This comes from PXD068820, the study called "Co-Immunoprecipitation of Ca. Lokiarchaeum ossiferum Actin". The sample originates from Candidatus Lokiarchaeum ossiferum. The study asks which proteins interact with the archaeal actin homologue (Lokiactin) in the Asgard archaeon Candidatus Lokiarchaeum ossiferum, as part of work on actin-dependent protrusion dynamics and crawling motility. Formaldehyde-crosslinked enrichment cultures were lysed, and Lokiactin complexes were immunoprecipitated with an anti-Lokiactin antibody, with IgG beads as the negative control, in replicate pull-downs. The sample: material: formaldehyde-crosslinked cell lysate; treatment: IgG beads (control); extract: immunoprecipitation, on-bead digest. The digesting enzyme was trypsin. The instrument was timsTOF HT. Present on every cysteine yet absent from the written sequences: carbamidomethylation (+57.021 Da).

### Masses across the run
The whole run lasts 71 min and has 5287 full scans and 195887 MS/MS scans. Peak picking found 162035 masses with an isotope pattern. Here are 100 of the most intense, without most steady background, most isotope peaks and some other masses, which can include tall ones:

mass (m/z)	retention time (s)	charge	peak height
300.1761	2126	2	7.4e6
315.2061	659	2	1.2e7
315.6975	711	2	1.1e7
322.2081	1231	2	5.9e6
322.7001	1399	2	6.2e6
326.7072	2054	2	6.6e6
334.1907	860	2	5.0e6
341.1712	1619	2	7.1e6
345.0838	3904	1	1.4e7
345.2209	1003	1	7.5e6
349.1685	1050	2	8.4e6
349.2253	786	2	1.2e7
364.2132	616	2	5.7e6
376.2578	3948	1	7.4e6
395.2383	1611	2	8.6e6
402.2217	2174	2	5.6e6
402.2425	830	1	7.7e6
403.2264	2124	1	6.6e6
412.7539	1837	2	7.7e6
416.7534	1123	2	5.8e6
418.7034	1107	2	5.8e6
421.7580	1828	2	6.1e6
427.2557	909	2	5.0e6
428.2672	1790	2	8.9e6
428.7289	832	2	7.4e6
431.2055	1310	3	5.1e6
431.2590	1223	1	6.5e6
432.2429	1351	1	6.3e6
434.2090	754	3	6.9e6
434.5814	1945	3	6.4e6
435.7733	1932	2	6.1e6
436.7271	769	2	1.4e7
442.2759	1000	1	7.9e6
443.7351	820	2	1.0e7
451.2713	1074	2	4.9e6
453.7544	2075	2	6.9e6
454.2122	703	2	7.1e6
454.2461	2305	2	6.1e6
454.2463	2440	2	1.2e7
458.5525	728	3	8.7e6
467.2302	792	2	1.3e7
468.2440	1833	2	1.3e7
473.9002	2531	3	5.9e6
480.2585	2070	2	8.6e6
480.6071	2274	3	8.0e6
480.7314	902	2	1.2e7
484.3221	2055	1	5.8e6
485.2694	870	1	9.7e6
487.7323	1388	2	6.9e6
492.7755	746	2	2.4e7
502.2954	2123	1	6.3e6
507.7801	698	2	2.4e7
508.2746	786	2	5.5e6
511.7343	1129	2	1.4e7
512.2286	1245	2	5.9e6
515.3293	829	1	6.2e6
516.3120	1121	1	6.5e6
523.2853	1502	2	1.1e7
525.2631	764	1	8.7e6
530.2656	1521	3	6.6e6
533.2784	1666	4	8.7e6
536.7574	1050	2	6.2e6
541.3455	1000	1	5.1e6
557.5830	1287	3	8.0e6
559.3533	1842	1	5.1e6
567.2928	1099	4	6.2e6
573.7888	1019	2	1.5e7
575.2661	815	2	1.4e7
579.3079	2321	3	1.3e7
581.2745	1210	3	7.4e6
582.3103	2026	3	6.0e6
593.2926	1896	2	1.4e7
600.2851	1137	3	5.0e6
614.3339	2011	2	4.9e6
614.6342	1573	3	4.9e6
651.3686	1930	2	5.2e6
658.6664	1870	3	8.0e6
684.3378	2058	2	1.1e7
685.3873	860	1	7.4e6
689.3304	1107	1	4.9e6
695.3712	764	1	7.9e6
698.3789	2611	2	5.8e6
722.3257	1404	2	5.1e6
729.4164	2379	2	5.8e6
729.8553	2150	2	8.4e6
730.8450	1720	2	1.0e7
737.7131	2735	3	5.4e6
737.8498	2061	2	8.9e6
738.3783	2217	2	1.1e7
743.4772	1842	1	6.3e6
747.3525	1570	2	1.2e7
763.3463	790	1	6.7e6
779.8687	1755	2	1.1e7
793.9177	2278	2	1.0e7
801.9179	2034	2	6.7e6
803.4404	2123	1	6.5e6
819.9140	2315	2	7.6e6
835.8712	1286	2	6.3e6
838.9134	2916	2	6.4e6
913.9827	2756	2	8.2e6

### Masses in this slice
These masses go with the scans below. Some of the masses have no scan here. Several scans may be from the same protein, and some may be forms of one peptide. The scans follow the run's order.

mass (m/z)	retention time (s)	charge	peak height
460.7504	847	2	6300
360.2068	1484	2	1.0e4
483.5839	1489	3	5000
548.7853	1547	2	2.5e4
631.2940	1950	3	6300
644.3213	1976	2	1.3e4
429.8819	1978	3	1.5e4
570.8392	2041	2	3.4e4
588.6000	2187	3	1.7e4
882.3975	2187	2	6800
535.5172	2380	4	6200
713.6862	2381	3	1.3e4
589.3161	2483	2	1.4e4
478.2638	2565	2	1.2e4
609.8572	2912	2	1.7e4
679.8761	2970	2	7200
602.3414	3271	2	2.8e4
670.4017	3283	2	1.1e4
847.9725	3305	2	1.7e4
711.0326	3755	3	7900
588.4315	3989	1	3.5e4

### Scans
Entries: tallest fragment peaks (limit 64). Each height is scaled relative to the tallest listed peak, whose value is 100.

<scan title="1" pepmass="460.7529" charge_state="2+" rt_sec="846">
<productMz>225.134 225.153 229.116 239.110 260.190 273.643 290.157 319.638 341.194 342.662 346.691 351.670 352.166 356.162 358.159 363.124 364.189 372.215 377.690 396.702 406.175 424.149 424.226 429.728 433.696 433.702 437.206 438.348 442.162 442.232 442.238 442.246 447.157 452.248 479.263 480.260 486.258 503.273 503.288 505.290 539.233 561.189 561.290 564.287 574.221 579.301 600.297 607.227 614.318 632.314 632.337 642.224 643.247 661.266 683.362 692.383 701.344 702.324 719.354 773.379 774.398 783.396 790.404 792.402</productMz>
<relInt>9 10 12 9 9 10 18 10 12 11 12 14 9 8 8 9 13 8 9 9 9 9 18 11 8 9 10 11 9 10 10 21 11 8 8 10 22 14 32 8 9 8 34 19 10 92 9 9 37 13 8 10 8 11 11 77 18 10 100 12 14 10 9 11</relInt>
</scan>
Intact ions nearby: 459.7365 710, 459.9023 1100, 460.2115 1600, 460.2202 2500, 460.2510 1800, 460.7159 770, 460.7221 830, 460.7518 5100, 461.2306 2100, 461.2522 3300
Ions assigned:
229.116,b2
290.157,y5 2+
341.194,y3
346.691,y6 2+
424.226,y4-H2O
442.238,y4
479.263,b4
561.290,y5-H2O
579.301,y5
692.383,y6
774.398,b7
Top hit: DIIHTHGK - 0.98

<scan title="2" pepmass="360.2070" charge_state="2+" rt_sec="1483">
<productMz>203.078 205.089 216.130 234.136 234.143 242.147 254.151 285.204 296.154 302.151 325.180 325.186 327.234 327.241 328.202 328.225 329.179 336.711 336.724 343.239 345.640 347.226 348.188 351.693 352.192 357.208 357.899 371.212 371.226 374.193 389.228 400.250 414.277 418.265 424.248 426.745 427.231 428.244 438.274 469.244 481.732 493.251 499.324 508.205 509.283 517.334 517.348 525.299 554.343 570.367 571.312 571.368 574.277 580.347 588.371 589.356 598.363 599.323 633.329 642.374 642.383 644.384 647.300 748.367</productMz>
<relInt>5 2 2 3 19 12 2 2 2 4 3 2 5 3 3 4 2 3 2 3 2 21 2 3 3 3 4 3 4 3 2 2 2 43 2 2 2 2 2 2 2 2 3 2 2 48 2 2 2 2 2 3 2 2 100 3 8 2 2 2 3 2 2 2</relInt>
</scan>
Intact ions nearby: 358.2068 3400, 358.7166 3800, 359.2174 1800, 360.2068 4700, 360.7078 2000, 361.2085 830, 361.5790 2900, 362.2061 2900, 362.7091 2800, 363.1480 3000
Ions assigned:
234.143,y2
242.147,int AVA
302.151,b3
347.226,y3
351.693,precursor-NH3 2+
371.226,int VAIS
400.250,y4-H2O
418.265,y4
499.324,y5-H2O
517.334,y5
570.367,y6-H2O
588.371,y6
Top hit: MAVAISK - 0.99

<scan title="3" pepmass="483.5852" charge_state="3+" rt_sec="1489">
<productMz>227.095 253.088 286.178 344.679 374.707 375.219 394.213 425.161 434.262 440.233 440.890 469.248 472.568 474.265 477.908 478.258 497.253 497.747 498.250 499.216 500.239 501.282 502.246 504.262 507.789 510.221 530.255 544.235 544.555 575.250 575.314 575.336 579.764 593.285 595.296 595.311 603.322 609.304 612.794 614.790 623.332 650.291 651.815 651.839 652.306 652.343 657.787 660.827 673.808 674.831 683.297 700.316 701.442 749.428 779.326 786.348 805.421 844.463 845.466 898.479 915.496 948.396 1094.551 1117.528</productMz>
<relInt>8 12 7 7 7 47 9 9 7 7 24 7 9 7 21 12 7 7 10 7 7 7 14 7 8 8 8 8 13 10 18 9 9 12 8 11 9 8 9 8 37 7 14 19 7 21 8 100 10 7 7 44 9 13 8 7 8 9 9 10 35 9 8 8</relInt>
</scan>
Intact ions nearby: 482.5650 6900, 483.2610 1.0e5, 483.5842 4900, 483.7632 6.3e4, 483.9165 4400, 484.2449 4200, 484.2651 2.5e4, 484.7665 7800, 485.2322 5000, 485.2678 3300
Ions assigned:
375.219,y6 2+
477.908,precursor-NH3 3+
497.253,y8 2+
502.246,b8 2+
614.790,b10-NH3 2+
651.815,b11 2+
652.306,y11-NH3 2+
660.827,y11 2+
683.297,b6-NH3
700.316,b6
749.428,y6
1094.551,y9
Top hit: KPETEDFRLEGK - 0.99

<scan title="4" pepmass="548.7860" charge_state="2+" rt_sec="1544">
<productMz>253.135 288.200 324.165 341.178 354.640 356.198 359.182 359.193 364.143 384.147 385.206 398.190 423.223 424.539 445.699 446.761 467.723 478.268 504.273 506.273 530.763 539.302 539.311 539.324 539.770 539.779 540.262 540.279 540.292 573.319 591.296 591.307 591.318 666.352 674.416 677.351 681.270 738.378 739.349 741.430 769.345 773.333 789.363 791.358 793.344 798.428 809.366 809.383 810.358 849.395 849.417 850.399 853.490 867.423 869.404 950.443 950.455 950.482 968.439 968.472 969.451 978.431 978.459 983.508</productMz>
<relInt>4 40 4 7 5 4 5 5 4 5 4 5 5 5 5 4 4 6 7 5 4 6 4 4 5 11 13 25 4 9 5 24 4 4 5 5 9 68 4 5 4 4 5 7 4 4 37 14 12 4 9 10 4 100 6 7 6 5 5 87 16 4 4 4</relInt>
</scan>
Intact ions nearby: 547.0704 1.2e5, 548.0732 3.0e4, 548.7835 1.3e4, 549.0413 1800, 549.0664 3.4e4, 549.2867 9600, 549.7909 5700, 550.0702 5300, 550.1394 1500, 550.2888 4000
Ions assigned:
288.200,y2
341.178,b3-H2O
359.193,b3
504.273,y4
539.779,precursor-H2O 2+
540.279,precursor-NH3 2+
591.307,y5
738.378,y6
791.358,b7-H2O
809.366,b7
849.417,y7-H2O
850.399,y7-NH3
867.423,y7
950.455,y8-H2O
968.472,y8
Top hit: KTEFSTDLR - 0.99

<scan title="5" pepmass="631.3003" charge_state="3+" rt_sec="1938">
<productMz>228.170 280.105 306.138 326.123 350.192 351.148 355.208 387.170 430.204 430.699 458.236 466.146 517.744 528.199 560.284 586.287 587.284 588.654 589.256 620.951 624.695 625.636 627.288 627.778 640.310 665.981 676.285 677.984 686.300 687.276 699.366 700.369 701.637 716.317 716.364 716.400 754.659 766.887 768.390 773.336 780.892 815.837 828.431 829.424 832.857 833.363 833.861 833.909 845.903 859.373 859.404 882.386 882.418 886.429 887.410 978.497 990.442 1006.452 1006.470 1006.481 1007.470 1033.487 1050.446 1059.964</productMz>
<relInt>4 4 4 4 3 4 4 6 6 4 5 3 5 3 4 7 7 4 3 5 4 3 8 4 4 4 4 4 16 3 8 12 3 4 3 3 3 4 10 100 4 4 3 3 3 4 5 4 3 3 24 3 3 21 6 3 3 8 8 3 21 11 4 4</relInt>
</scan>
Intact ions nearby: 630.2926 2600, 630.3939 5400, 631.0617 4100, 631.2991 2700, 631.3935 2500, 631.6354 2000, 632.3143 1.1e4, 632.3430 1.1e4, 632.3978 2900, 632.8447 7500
Ions assigned:
228.170,b2
350.192,b7 2+
355.208,y3
387.170,y7 2+
430.204,b8 2+
560.284,b10 2+
586.287,b6
686.300,y6
699.366,b7
773.336,y7
832.857,y15 2+
833.363,y15 2+ M+1
833.861,y15 2+ M+2
859.404,b8
882.386,y16 2+
886.429,y8
1006.470,b9
1033.487,y9
Top hit: KVAGDDLCFISGCNHAK - 0.99

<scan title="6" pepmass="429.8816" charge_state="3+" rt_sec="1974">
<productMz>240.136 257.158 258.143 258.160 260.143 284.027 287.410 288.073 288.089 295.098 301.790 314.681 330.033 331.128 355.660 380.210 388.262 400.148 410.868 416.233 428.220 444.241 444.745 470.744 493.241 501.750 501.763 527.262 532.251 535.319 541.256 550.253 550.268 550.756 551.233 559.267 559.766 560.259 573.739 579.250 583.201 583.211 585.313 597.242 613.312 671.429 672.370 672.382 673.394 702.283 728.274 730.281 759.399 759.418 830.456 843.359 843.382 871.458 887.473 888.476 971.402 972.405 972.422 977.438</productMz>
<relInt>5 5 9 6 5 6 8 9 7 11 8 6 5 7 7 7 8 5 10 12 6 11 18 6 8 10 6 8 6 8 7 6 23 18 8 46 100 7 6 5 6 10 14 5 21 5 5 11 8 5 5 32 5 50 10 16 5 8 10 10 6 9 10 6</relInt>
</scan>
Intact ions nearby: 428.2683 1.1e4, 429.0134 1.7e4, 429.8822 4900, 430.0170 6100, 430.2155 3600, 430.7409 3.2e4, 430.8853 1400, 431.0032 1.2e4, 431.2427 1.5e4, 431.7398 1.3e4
Ions assigned:
258.143,a3
380.210,y6 2+
388.262,y3
444.241,y8 2+
493.241,y9-NH3 2+
501.750,y9 2+
535.319,y4
550.268,y10-H2O 2+
550.756,y10-NH3 2+
559.267,y10 2+
672.382,y5
759.418,y6
830.456,y7
887.473,y8
888.476,y8 M+1
Top hit: GIDDGASHFLQK - 0.99

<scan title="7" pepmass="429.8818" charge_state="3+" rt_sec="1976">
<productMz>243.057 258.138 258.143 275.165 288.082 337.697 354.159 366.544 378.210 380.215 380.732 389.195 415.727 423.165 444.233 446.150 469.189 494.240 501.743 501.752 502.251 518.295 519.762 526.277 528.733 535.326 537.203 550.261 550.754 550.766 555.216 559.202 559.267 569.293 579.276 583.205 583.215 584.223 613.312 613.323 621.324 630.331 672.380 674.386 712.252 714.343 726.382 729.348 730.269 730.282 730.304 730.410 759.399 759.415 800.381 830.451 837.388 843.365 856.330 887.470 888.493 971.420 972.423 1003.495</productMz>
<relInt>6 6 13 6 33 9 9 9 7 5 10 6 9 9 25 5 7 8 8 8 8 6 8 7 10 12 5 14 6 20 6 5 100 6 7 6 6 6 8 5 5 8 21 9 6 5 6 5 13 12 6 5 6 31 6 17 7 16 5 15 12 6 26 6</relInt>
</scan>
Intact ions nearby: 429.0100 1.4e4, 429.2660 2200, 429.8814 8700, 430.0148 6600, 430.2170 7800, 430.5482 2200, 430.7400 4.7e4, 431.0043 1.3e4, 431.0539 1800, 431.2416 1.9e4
The same precursor as scan 6 and at about the same time. Recurring here: that scan's y5, y6, y6 2+, y7, y8, y8 2+, y9 2+ and y10 2+.
Ions assigned:
258.143,a3
288.082,int DDG
380.215,y6 2+
415.727,y7 2+
444.233,y8 2+
501.752,y9 2+
502.251,y9 2+ M+1
518.295,y4-NH3
526.277,int HFLQ
535.326,y4
550.261,y10-H2O 2+
550.754,y10-NH3 2+
559.267,y10 2+
672.380,y5
759.415,y6
830.451,y7
887.470,y8
Top hit: GIDDGASHFLQK - 0.99

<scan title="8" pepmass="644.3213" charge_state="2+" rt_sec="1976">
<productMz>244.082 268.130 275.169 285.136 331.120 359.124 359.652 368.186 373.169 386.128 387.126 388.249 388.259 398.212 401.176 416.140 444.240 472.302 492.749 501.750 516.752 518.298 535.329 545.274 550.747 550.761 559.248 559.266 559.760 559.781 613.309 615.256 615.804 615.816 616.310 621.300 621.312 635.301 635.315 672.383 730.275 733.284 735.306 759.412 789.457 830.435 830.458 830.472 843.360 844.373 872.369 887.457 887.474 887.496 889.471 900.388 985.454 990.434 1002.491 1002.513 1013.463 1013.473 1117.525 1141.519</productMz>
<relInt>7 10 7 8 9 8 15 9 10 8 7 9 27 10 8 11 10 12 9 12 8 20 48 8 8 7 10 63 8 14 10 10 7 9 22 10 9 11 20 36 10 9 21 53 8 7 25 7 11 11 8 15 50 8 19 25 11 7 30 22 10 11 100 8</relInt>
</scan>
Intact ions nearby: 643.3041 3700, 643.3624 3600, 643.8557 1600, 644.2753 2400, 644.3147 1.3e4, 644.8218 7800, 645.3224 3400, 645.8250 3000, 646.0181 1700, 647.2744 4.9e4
The same neutral mass as scan 7, in a different charge state and at about the same time. Recurring here: that scan's y4, y5, y6, y7, y8, y8 2+, y9 2+ and y10 2+.
Ions assigned:
268.130,b3-H2O
275.169,y2
285.136,int HF
388.259,y3
444.240,y8 2+
492.749,y9-H2O 2+
501.750,y9 2+
518.298,y4-NH3
535.329,y4
550.747,y10-NH3 2+
559.266,y10 2+
615.804,y11 2+
635.315,precursor-H2O 2+
672.383,y5
735.306,b8-H2O
759.412,y6
830.458,y7
887.474,y8
900.388,b9
1002.491,y9
1013.473,b10
1117.525,y10
1141.519,b11
Top hit: GIDDGASHFLQK - 0.99

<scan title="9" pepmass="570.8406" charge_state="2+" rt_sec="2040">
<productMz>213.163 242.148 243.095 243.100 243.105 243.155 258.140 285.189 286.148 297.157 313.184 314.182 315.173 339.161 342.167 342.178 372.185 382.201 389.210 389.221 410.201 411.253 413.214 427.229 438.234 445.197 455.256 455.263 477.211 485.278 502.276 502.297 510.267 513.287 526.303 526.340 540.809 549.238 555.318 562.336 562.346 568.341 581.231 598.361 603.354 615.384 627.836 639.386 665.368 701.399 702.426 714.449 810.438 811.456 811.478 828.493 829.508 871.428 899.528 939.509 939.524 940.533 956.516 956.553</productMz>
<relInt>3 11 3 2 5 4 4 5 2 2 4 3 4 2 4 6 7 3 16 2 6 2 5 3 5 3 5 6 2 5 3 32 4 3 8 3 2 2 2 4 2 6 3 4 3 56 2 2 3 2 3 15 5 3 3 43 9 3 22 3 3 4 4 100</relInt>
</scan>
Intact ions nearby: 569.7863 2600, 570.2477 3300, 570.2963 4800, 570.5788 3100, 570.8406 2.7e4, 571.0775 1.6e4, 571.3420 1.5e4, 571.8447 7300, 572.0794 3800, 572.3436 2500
Ions assigned:
242.148,b3
258.140,y2-NH3
285.189,a4
313.184,b4
342.178,int GANV
372.185,y3-NH3
389.210,y3
410.201,b5-NH3
427.229,b5
485.278,y4-NH3
502.297,y4
526.303,b6
562.336,precursor-NH3 2+
598.361,y5-NH3
615.384,y5
639.386,b7
714.449,y6
811.478,y7-NH3
828.493,y7
899.528,y8
939.524,y9-NH3
956.553,y9
Top hit: AIGANVIINQK - 0.99

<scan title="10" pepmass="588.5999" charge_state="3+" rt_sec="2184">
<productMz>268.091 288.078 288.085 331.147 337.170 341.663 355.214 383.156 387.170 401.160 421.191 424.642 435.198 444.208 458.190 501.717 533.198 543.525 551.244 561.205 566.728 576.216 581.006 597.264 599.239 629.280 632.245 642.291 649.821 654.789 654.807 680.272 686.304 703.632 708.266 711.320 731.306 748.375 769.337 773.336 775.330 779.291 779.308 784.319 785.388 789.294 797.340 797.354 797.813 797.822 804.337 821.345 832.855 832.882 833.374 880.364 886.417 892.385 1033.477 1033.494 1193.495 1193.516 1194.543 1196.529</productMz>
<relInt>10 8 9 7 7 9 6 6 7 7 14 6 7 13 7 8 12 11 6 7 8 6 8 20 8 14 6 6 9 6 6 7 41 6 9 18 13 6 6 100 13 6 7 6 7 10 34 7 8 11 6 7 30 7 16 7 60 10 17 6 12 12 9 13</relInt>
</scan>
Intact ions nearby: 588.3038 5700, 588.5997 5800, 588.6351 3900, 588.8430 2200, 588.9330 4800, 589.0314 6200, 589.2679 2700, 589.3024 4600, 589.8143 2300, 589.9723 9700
Compared with scan 5, the neutral mass is about 128.10 Da lighter. Recurring here: scan 5's y3, y6, y7, y7 2+, y8, y9 and y15 2+. Shifted by that mass: scan 5's b6 to 458.190 (b5 here), b8 to 731.306 (b7 here).
Ions assigned:
288.085,int GDD
355.214,y3
387.170,y7 2+
421.191,int LCF
435.198,y8-NH3 2+
458.190,b5
597.264,y10 2+
629.280,y5
686.304,y6
711.320,y12 2+
731.306,b7
773.336,y7
797.340,y14 2+
832.855,y15 2+
886.417,y8
1033.494,y9
1193.516,y10
Top hit: VAGDDLCFISGCNHAK - 0.99

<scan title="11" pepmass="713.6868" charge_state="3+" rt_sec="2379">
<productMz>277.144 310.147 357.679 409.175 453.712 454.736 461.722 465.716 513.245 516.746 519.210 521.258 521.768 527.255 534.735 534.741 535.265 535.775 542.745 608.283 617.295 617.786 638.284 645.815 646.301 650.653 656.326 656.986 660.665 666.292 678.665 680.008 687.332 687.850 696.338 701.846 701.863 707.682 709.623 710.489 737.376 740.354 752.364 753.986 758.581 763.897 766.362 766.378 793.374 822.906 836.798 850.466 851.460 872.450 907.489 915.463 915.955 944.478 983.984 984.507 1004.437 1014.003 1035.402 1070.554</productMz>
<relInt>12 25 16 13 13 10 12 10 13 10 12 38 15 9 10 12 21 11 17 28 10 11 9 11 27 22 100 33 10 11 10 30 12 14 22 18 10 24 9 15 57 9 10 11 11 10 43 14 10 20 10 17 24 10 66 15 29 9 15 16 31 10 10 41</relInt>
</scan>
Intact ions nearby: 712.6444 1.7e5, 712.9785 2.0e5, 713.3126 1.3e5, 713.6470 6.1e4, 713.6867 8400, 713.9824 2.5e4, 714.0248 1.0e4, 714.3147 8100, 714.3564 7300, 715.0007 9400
Ions assigned:
310.147,b3
461.722,b9 2+
535.265,b10 2+
535.775,y9 2+
608.283,b11-NH3 2+
656.326,y17 3+
680.008,y18 3+
701.846,b13 2+
707.682,precursor-H2O 3+
737.376,y6
766.362,b14 2+
822.906,b15 2+
850.466,y7
907.489,y8
915.463,y16 2+
983.984,y17 2+
1070.554,y9
Top hit: TAHSKPGNEFYGLEIYQGK - 0.99

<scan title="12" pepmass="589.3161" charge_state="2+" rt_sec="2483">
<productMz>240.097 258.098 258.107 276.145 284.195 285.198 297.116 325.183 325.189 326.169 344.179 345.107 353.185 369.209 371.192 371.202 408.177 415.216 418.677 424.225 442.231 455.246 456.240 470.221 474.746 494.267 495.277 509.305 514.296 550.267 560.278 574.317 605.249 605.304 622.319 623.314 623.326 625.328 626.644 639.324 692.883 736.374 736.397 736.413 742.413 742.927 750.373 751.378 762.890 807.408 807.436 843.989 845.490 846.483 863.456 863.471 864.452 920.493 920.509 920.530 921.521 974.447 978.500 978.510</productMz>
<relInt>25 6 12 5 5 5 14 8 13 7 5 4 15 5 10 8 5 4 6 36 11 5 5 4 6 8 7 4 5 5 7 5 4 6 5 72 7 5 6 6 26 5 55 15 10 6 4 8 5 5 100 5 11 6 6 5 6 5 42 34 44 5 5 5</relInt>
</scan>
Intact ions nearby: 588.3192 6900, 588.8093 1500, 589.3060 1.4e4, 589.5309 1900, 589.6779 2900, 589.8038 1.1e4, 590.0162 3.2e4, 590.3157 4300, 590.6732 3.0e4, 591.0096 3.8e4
Ions assigned:
240.097,b2-H2O
258.107,b2
326.169,int IET-H2O
344.179,int IET
353.185,b3-H2O
371.192,b3
415.216,int AIET
424.225,b4-H2O
442.231,b4
494.267,y4
605.304,y5-H2O
623.314,y5
736.397,y6
807.436,y7
920.530,y8
Top hit: EQIAIETFAR - 0.99

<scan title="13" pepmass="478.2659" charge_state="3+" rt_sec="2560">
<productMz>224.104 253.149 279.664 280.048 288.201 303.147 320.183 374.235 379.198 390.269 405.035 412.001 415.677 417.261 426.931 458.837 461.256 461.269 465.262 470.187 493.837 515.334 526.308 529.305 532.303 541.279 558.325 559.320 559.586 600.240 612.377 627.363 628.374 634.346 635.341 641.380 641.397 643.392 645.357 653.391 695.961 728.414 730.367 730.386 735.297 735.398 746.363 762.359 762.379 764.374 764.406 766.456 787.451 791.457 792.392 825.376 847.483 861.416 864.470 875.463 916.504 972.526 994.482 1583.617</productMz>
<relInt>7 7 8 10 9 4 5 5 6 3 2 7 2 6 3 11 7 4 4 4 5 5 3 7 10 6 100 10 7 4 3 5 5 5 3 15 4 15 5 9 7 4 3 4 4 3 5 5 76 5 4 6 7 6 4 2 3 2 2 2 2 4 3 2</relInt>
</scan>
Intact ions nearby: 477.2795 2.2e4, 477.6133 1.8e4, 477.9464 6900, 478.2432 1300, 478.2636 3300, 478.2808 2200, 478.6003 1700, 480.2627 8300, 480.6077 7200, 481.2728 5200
Ions assigned:
279.664,y5 2+
374.235,y3
417.261,b3
461.269,y4
558.325,y5
653.391,y6-H2O
762.379,b6
875.463,b7
972.526,b8
Top hit: IRFDTELPSINK - 0.90

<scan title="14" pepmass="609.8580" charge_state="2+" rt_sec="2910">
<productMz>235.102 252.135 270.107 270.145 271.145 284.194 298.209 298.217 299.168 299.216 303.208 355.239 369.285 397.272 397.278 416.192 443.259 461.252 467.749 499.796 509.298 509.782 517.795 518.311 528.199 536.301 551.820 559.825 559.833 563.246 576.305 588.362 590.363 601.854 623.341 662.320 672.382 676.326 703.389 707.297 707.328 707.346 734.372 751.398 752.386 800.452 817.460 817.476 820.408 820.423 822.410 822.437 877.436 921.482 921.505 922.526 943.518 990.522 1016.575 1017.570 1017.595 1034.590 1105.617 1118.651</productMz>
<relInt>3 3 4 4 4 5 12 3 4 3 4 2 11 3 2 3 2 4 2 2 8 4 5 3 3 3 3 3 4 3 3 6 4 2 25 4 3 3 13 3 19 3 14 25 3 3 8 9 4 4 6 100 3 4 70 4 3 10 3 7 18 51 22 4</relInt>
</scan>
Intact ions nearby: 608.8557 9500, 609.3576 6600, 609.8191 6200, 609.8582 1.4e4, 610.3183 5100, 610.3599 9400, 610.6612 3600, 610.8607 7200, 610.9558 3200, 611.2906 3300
Ions assigned:
284.194,int ALV
298.209,b3
299.168,int VAQ
369.285,a4
397.278,b4
461.252,y8 2+
517.795,y9 2+
536.301,y4
623.341,y5
734.372,y6-NH3
751.398,y6
822.437,y7
921.505,y8
1016.575,y9-H2O
1017.570,y9-NH3
1034.590,y9
1105.617,y10
Top hit: IALVAQSFEIK - 0.99
Probably mixed in: EVLGIMNGVMR [z=2] - y6 707.328, y7 820.408, y8 877.436, y9 990.522

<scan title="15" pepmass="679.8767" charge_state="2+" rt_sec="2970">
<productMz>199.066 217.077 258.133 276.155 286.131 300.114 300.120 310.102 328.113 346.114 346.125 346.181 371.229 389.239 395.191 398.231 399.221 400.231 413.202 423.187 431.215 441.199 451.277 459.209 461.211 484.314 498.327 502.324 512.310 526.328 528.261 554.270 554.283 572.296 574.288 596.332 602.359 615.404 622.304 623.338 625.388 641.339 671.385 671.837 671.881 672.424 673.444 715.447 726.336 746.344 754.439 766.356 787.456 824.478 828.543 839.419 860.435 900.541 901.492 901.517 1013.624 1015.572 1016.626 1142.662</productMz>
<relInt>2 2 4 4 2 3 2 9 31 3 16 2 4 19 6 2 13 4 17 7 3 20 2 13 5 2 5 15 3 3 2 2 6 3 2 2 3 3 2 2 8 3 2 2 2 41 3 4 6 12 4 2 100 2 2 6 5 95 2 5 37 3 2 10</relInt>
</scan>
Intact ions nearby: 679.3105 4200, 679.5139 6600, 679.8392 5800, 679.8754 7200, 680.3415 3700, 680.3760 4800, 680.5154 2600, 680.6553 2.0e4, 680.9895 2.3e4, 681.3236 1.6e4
Ions assigned:
276.155,y2
328.113,b3-H2O
346.125,b3
371.229,y3-H2O
389.239,y3
399.221,int IIDG
431.215,a4
441.199,b4-H2O
459.209,b4
484.314,y4-H2O
502.324,y4
554.283,b5-H2O
572.296,b5
615.404,y5
672.424,y6
726.336,b7-H2O
787.456,y7
839.419,b8-H2O
900.541,y8
1013.624,y9
1142.662,y10
Top hit: ESEIIDGIILEK - 0.99

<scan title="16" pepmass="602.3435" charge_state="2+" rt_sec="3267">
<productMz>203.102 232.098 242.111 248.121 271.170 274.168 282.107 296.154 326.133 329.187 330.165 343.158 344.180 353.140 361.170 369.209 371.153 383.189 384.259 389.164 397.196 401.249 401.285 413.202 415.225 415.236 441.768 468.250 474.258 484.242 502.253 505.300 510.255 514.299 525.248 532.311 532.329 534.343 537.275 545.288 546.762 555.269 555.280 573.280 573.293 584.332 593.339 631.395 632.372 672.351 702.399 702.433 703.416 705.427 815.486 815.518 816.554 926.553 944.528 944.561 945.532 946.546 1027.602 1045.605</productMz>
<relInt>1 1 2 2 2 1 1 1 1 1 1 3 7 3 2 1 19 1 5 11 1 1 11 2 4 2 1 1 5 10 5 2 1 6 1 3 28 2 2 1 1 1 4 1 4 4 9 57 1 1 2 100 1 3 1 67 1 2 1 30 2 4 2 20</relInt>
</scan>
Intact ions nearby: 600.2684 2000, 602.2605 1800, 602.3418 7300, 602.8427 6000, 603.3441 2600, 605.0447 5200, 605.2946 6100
Ions assigned:
242.111,b3-H2O
344.180,int TEL
361.170,a4
371.153,b4-H2O
384.259,y3-NH3
389.164,b4
401.285,y3
415.236,int LAVM
474.258,a5
484.242,b5-H2O
502.253,b5
514.299,y9-H2O 2+
532.329,y4
555.280,b6-H2O
573.293,b6
593.339,precursor-H2O 2+
631.395,y5
672.351,b7
702.433,y6
815.518,y7
926.553,y8-H2O
944.561,y8
1027.602,y9-H2O
1045.605,y9
Top hit: SATELAVMILR - 0.99

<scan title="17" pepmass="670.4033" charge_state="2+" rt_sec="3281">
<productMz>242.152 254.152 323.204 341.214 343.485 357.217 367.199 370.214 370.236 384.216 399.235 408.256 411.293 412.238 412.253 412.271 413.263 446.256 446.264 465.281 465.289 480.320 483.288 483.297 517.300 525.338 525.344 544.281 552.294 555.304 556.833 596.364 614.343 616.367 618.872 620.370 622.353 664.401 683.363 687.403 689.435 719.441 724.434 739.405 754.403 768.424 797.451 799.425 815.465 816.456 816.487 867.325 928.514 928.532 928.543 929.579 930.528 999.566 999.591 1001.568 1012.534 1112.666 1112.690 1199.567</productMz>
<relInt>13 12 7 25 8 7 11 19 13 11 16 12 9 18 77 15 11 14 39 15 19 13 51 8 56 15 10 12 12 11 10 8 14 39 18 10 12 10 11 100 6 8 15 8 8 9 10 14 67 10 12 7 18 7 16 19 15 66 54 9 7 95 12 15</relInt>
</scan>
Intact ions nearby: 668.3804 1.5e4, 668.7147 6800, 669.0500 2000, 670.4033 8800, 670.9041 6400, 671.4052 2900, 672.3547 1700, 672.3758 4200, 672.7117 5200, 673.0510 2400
Ions assigned:
242.152,int IQ
323.204,b3-H2O
341.214,b3
399.235,y8-H2O 2+
411.293,int ILAI
412.253,b4
446.264,y4
517.300,y5
525.338,b5
556.833,y11 2+
616.367,y6
687.403,y7
724.434,b7
797.451,y8-H2O
815.465,y8
928.543,y9
999.591,y10
1112.666,y11
Top hit: NILAIQAVAEAVK - 0.99

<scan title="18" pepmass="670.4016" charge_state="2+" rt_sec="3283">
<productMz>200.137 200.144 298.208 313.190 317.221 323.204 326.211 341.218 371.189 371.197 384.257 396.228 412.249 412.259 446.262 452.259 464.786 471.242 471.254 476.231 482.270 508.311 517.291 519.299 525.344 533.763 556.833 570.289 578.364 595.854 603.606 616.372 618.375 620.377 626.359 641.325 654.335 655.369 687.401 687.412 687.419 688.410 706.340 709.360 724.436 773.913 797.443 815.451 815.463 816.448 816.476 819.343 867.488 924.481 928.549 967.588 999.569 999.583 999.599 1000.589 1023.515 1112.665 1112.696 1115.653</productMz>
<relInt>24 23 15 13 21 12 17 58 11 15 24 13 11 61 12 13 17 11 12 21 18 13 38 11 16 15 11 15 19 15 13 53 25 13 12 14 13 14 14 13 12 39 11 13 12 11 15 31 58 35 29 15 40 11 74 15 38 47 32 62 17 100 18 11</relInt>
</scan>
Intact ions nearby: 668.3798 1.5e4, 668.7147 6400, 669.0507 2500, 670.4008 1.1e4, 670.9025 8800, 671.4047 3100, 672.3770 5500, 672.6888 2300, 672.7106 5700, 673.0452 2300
Same precursor as scan 17 and at about the same time. The peaks in common include that scan's y5, y6, y7, y8, y9, y10, y11 and y11 2+.
Ions assigned:
200.137,a2
313.190,int AIQ
317.221,y3
323.204,b3-H2O
341.218,b3
412.259,b4
446.262,y4
508.311,b5-NH3
517.291,y5
525.344,b5
556.833,y11 2+
616.372,y6
687.401,y7
724.436,b7
797.443,y8-H2O
815.463,y8
928.549,y9
999.583,y10
1112.665,y11
Top hit: NILAIQAVAEAVK - 0.99

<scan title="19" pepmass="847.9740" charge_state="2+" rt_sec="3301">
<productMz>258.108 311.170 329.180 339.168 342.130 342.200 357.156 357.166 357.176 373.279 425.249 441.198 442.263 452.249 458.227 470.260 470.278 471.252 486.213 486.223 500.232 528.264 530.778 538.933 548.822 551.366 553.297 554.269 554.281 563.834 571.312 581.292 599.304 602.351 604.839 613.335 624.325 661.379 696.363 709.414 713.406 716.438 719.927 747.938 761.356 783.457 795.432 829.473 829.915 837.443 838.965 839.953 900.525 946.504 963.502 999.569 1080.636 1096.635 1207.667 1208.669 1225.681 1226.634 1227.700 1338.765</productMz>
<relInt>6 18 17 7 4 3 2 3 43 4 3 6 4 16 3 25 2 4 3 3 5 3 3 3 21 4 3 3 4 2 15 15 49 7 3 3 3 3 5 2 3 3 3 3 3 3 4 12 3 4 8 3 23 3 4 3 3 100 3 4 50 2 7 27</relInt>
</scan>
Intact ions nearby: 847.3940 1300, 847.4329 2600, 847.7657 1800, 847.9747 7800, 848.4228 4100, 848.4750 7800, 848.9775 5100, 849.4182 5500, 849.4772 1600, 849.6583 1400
Ions assigned:
258.108,b3
329.180,a4
339.168,b4-H2O
342.200,int VIE
357.176,b4
373.279,y3
442.263,a5
452.249,b5-H2O
470.260,b5
548.822,y10 2+
571.312,a6
581.292,b6-H2O
599.304,b6
602.351,y5
604.839,y11-NH3 2+
613.335,y11 2+
661.379,y12-NH3 2+
696.363,b7
747.938,y14 2+
783.457,y15 2+
795.432,b8
829.473,y7
838.965,precursor-H2O 2+
900.525,y8
999.569,y9
1096.635,y10
1207.667,y11-H2O
1208.669,y11-NH3
1225.681,y11
1338.765,y12
Top hit: EAGVIEPVANIDNIIK - 0.99

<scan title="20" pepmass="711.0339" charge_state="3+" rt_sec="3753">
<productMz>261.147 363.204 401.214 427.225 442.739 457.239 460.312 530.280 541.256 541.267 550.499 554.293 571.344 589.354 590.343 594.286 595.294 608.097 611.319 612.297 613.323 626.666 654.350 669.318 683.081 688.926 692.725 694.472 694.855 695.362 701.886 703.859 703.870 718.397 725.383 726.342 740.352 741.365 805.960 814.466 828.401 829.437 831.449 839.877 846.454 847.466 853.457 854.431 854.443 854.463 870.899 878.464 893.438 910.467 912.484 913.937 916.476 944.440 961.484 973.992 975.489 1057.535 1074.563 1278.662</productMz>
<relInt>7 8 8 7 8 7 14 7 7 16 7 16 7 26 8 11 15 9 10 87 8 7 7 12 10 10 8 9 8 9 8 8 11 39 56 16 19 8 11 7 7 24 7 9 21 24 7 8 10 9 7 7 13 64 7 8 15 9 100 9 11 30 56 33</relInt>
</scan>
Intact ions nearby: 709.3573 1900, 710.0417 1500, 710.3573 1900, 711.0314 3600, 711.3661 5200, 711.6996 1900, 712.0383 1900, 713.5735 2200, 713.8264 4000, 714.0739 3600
Ions assigned:
457.239,int SQIQ
460.312,y4
554.293,int PSQIQ
571.344,y5-H2O
589.354,y5
594.286,b6-H2O
611.319,y10 2+
612.297,b6
694.855,y12-H2O 2+
695.362,y12-H2O 2+ M+1
703.859,y12 2+
718.397,y6
725.383,b7
829.437,y7-NH3
846.454,y7
893.438,b9-NH3
910.467,b9
916.476,y16 2+
961.484,y8
973.992,y17 2+
1057.535,b10
1074.563,y9
1278.662,y11
Top hit: IADPSQIQGFLDQEESILK - 0.99

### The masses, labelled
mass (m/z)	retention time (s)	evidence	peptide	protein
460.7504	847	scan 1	DIIHTHGK	ATP-dependent endonuclease (A0ABY6HKX1)
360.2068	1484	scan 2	MAVAISK	Thermosome subunit alpha (A0ABY6HW68)
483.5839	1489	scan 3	KPETEDFRLEGK	ATP-dependent endonuclease (A0ABY6HKX1)
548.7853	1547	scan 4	KTEFSTDLR	Thermosome subunit alpha (A0ABY6HW68)
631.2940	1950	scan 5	KVAGDDLCFISGCNHAK	Thermosome subunit alpha (A0ABY6HW68)
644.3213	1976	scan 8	GIDDGASHFLQK	Thermosome subunit alpha (A0ABY6HW68)
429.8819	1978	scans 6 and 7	GIDDGASHFLQK	Thermosome subunit alpha (A0ABY6HW68)
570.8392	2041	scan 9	AIGANVIINQK	Thermosome subunit alpha (A0ABY6HW68)
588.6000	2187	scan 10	VAGDDLCFISGCNHAK	Thermosome subunit alpha (A0ABY6HW68)
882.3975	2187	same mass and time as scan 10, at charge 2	VAGDDLCFISGCNHAK	Thermosome subunit alpha (A0ABY6HW68)
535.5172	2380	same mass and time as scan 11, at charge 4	TAHSKPGNEFYGLEIYQGK	Thermosome subunit alpha (A0ABY6HW68)
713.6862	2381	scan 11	TAHSKPGNEFYGLEIYQGK	Thermosome subunit alpha (A0ABY6HW68)
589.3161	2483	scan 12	EQIAIETFAR	Thermosome subunit alpha (A0ABY6HW68)
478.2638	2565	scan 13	IRFDTELPSINK	ATP-dependent endonuclease (A0ABY6HKX1)
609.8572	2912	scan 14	IALVAQSFEIK	Thermosome subunit alpha (A0ABY6HW68)
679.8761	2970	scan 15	ESEIIDGIILEK	Thermosome subunit alpha (A0ABY6HW68)
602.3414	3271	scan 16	SATELAVMILR	Thermosome subunit alpha (A0ABY6HW68)
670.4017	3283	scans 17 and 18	NILAIQAVAEAVK	Thermosome subunit alpha (A0ABY6HW68)
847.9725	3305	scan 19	EAGVIEPVANIDNIIK	Thermosome subunit alpha (A0ABY6HW68)
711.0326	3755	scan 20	IADPSQIQGFLDQEESILK	Thermosome subunit alpha (A0ABY6HW68)
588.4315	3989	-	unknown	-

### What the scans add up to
- Scans 1, 3 and 13: 3 peptides of ATP-dependent endonuclease (NEF87_000455, A0ABY6HKX1). These scans cover residues 49-60, 303-314 and 466-473 of its 660 residues.
- Scans 2, 4, 5, 6, 7, 8, 9, 10, 11, 12, 14, 15, 16, 17, 18, 19 and 20: 14 peptides of Thermosome subunit alpha (NEF87_004053, A0ABY6HW68). These scans cover residues 26-38, 79-85, 209-220, 236-274, 282-304, 351-367, 430-439, 465-483 and 489-515 of its 545 residues.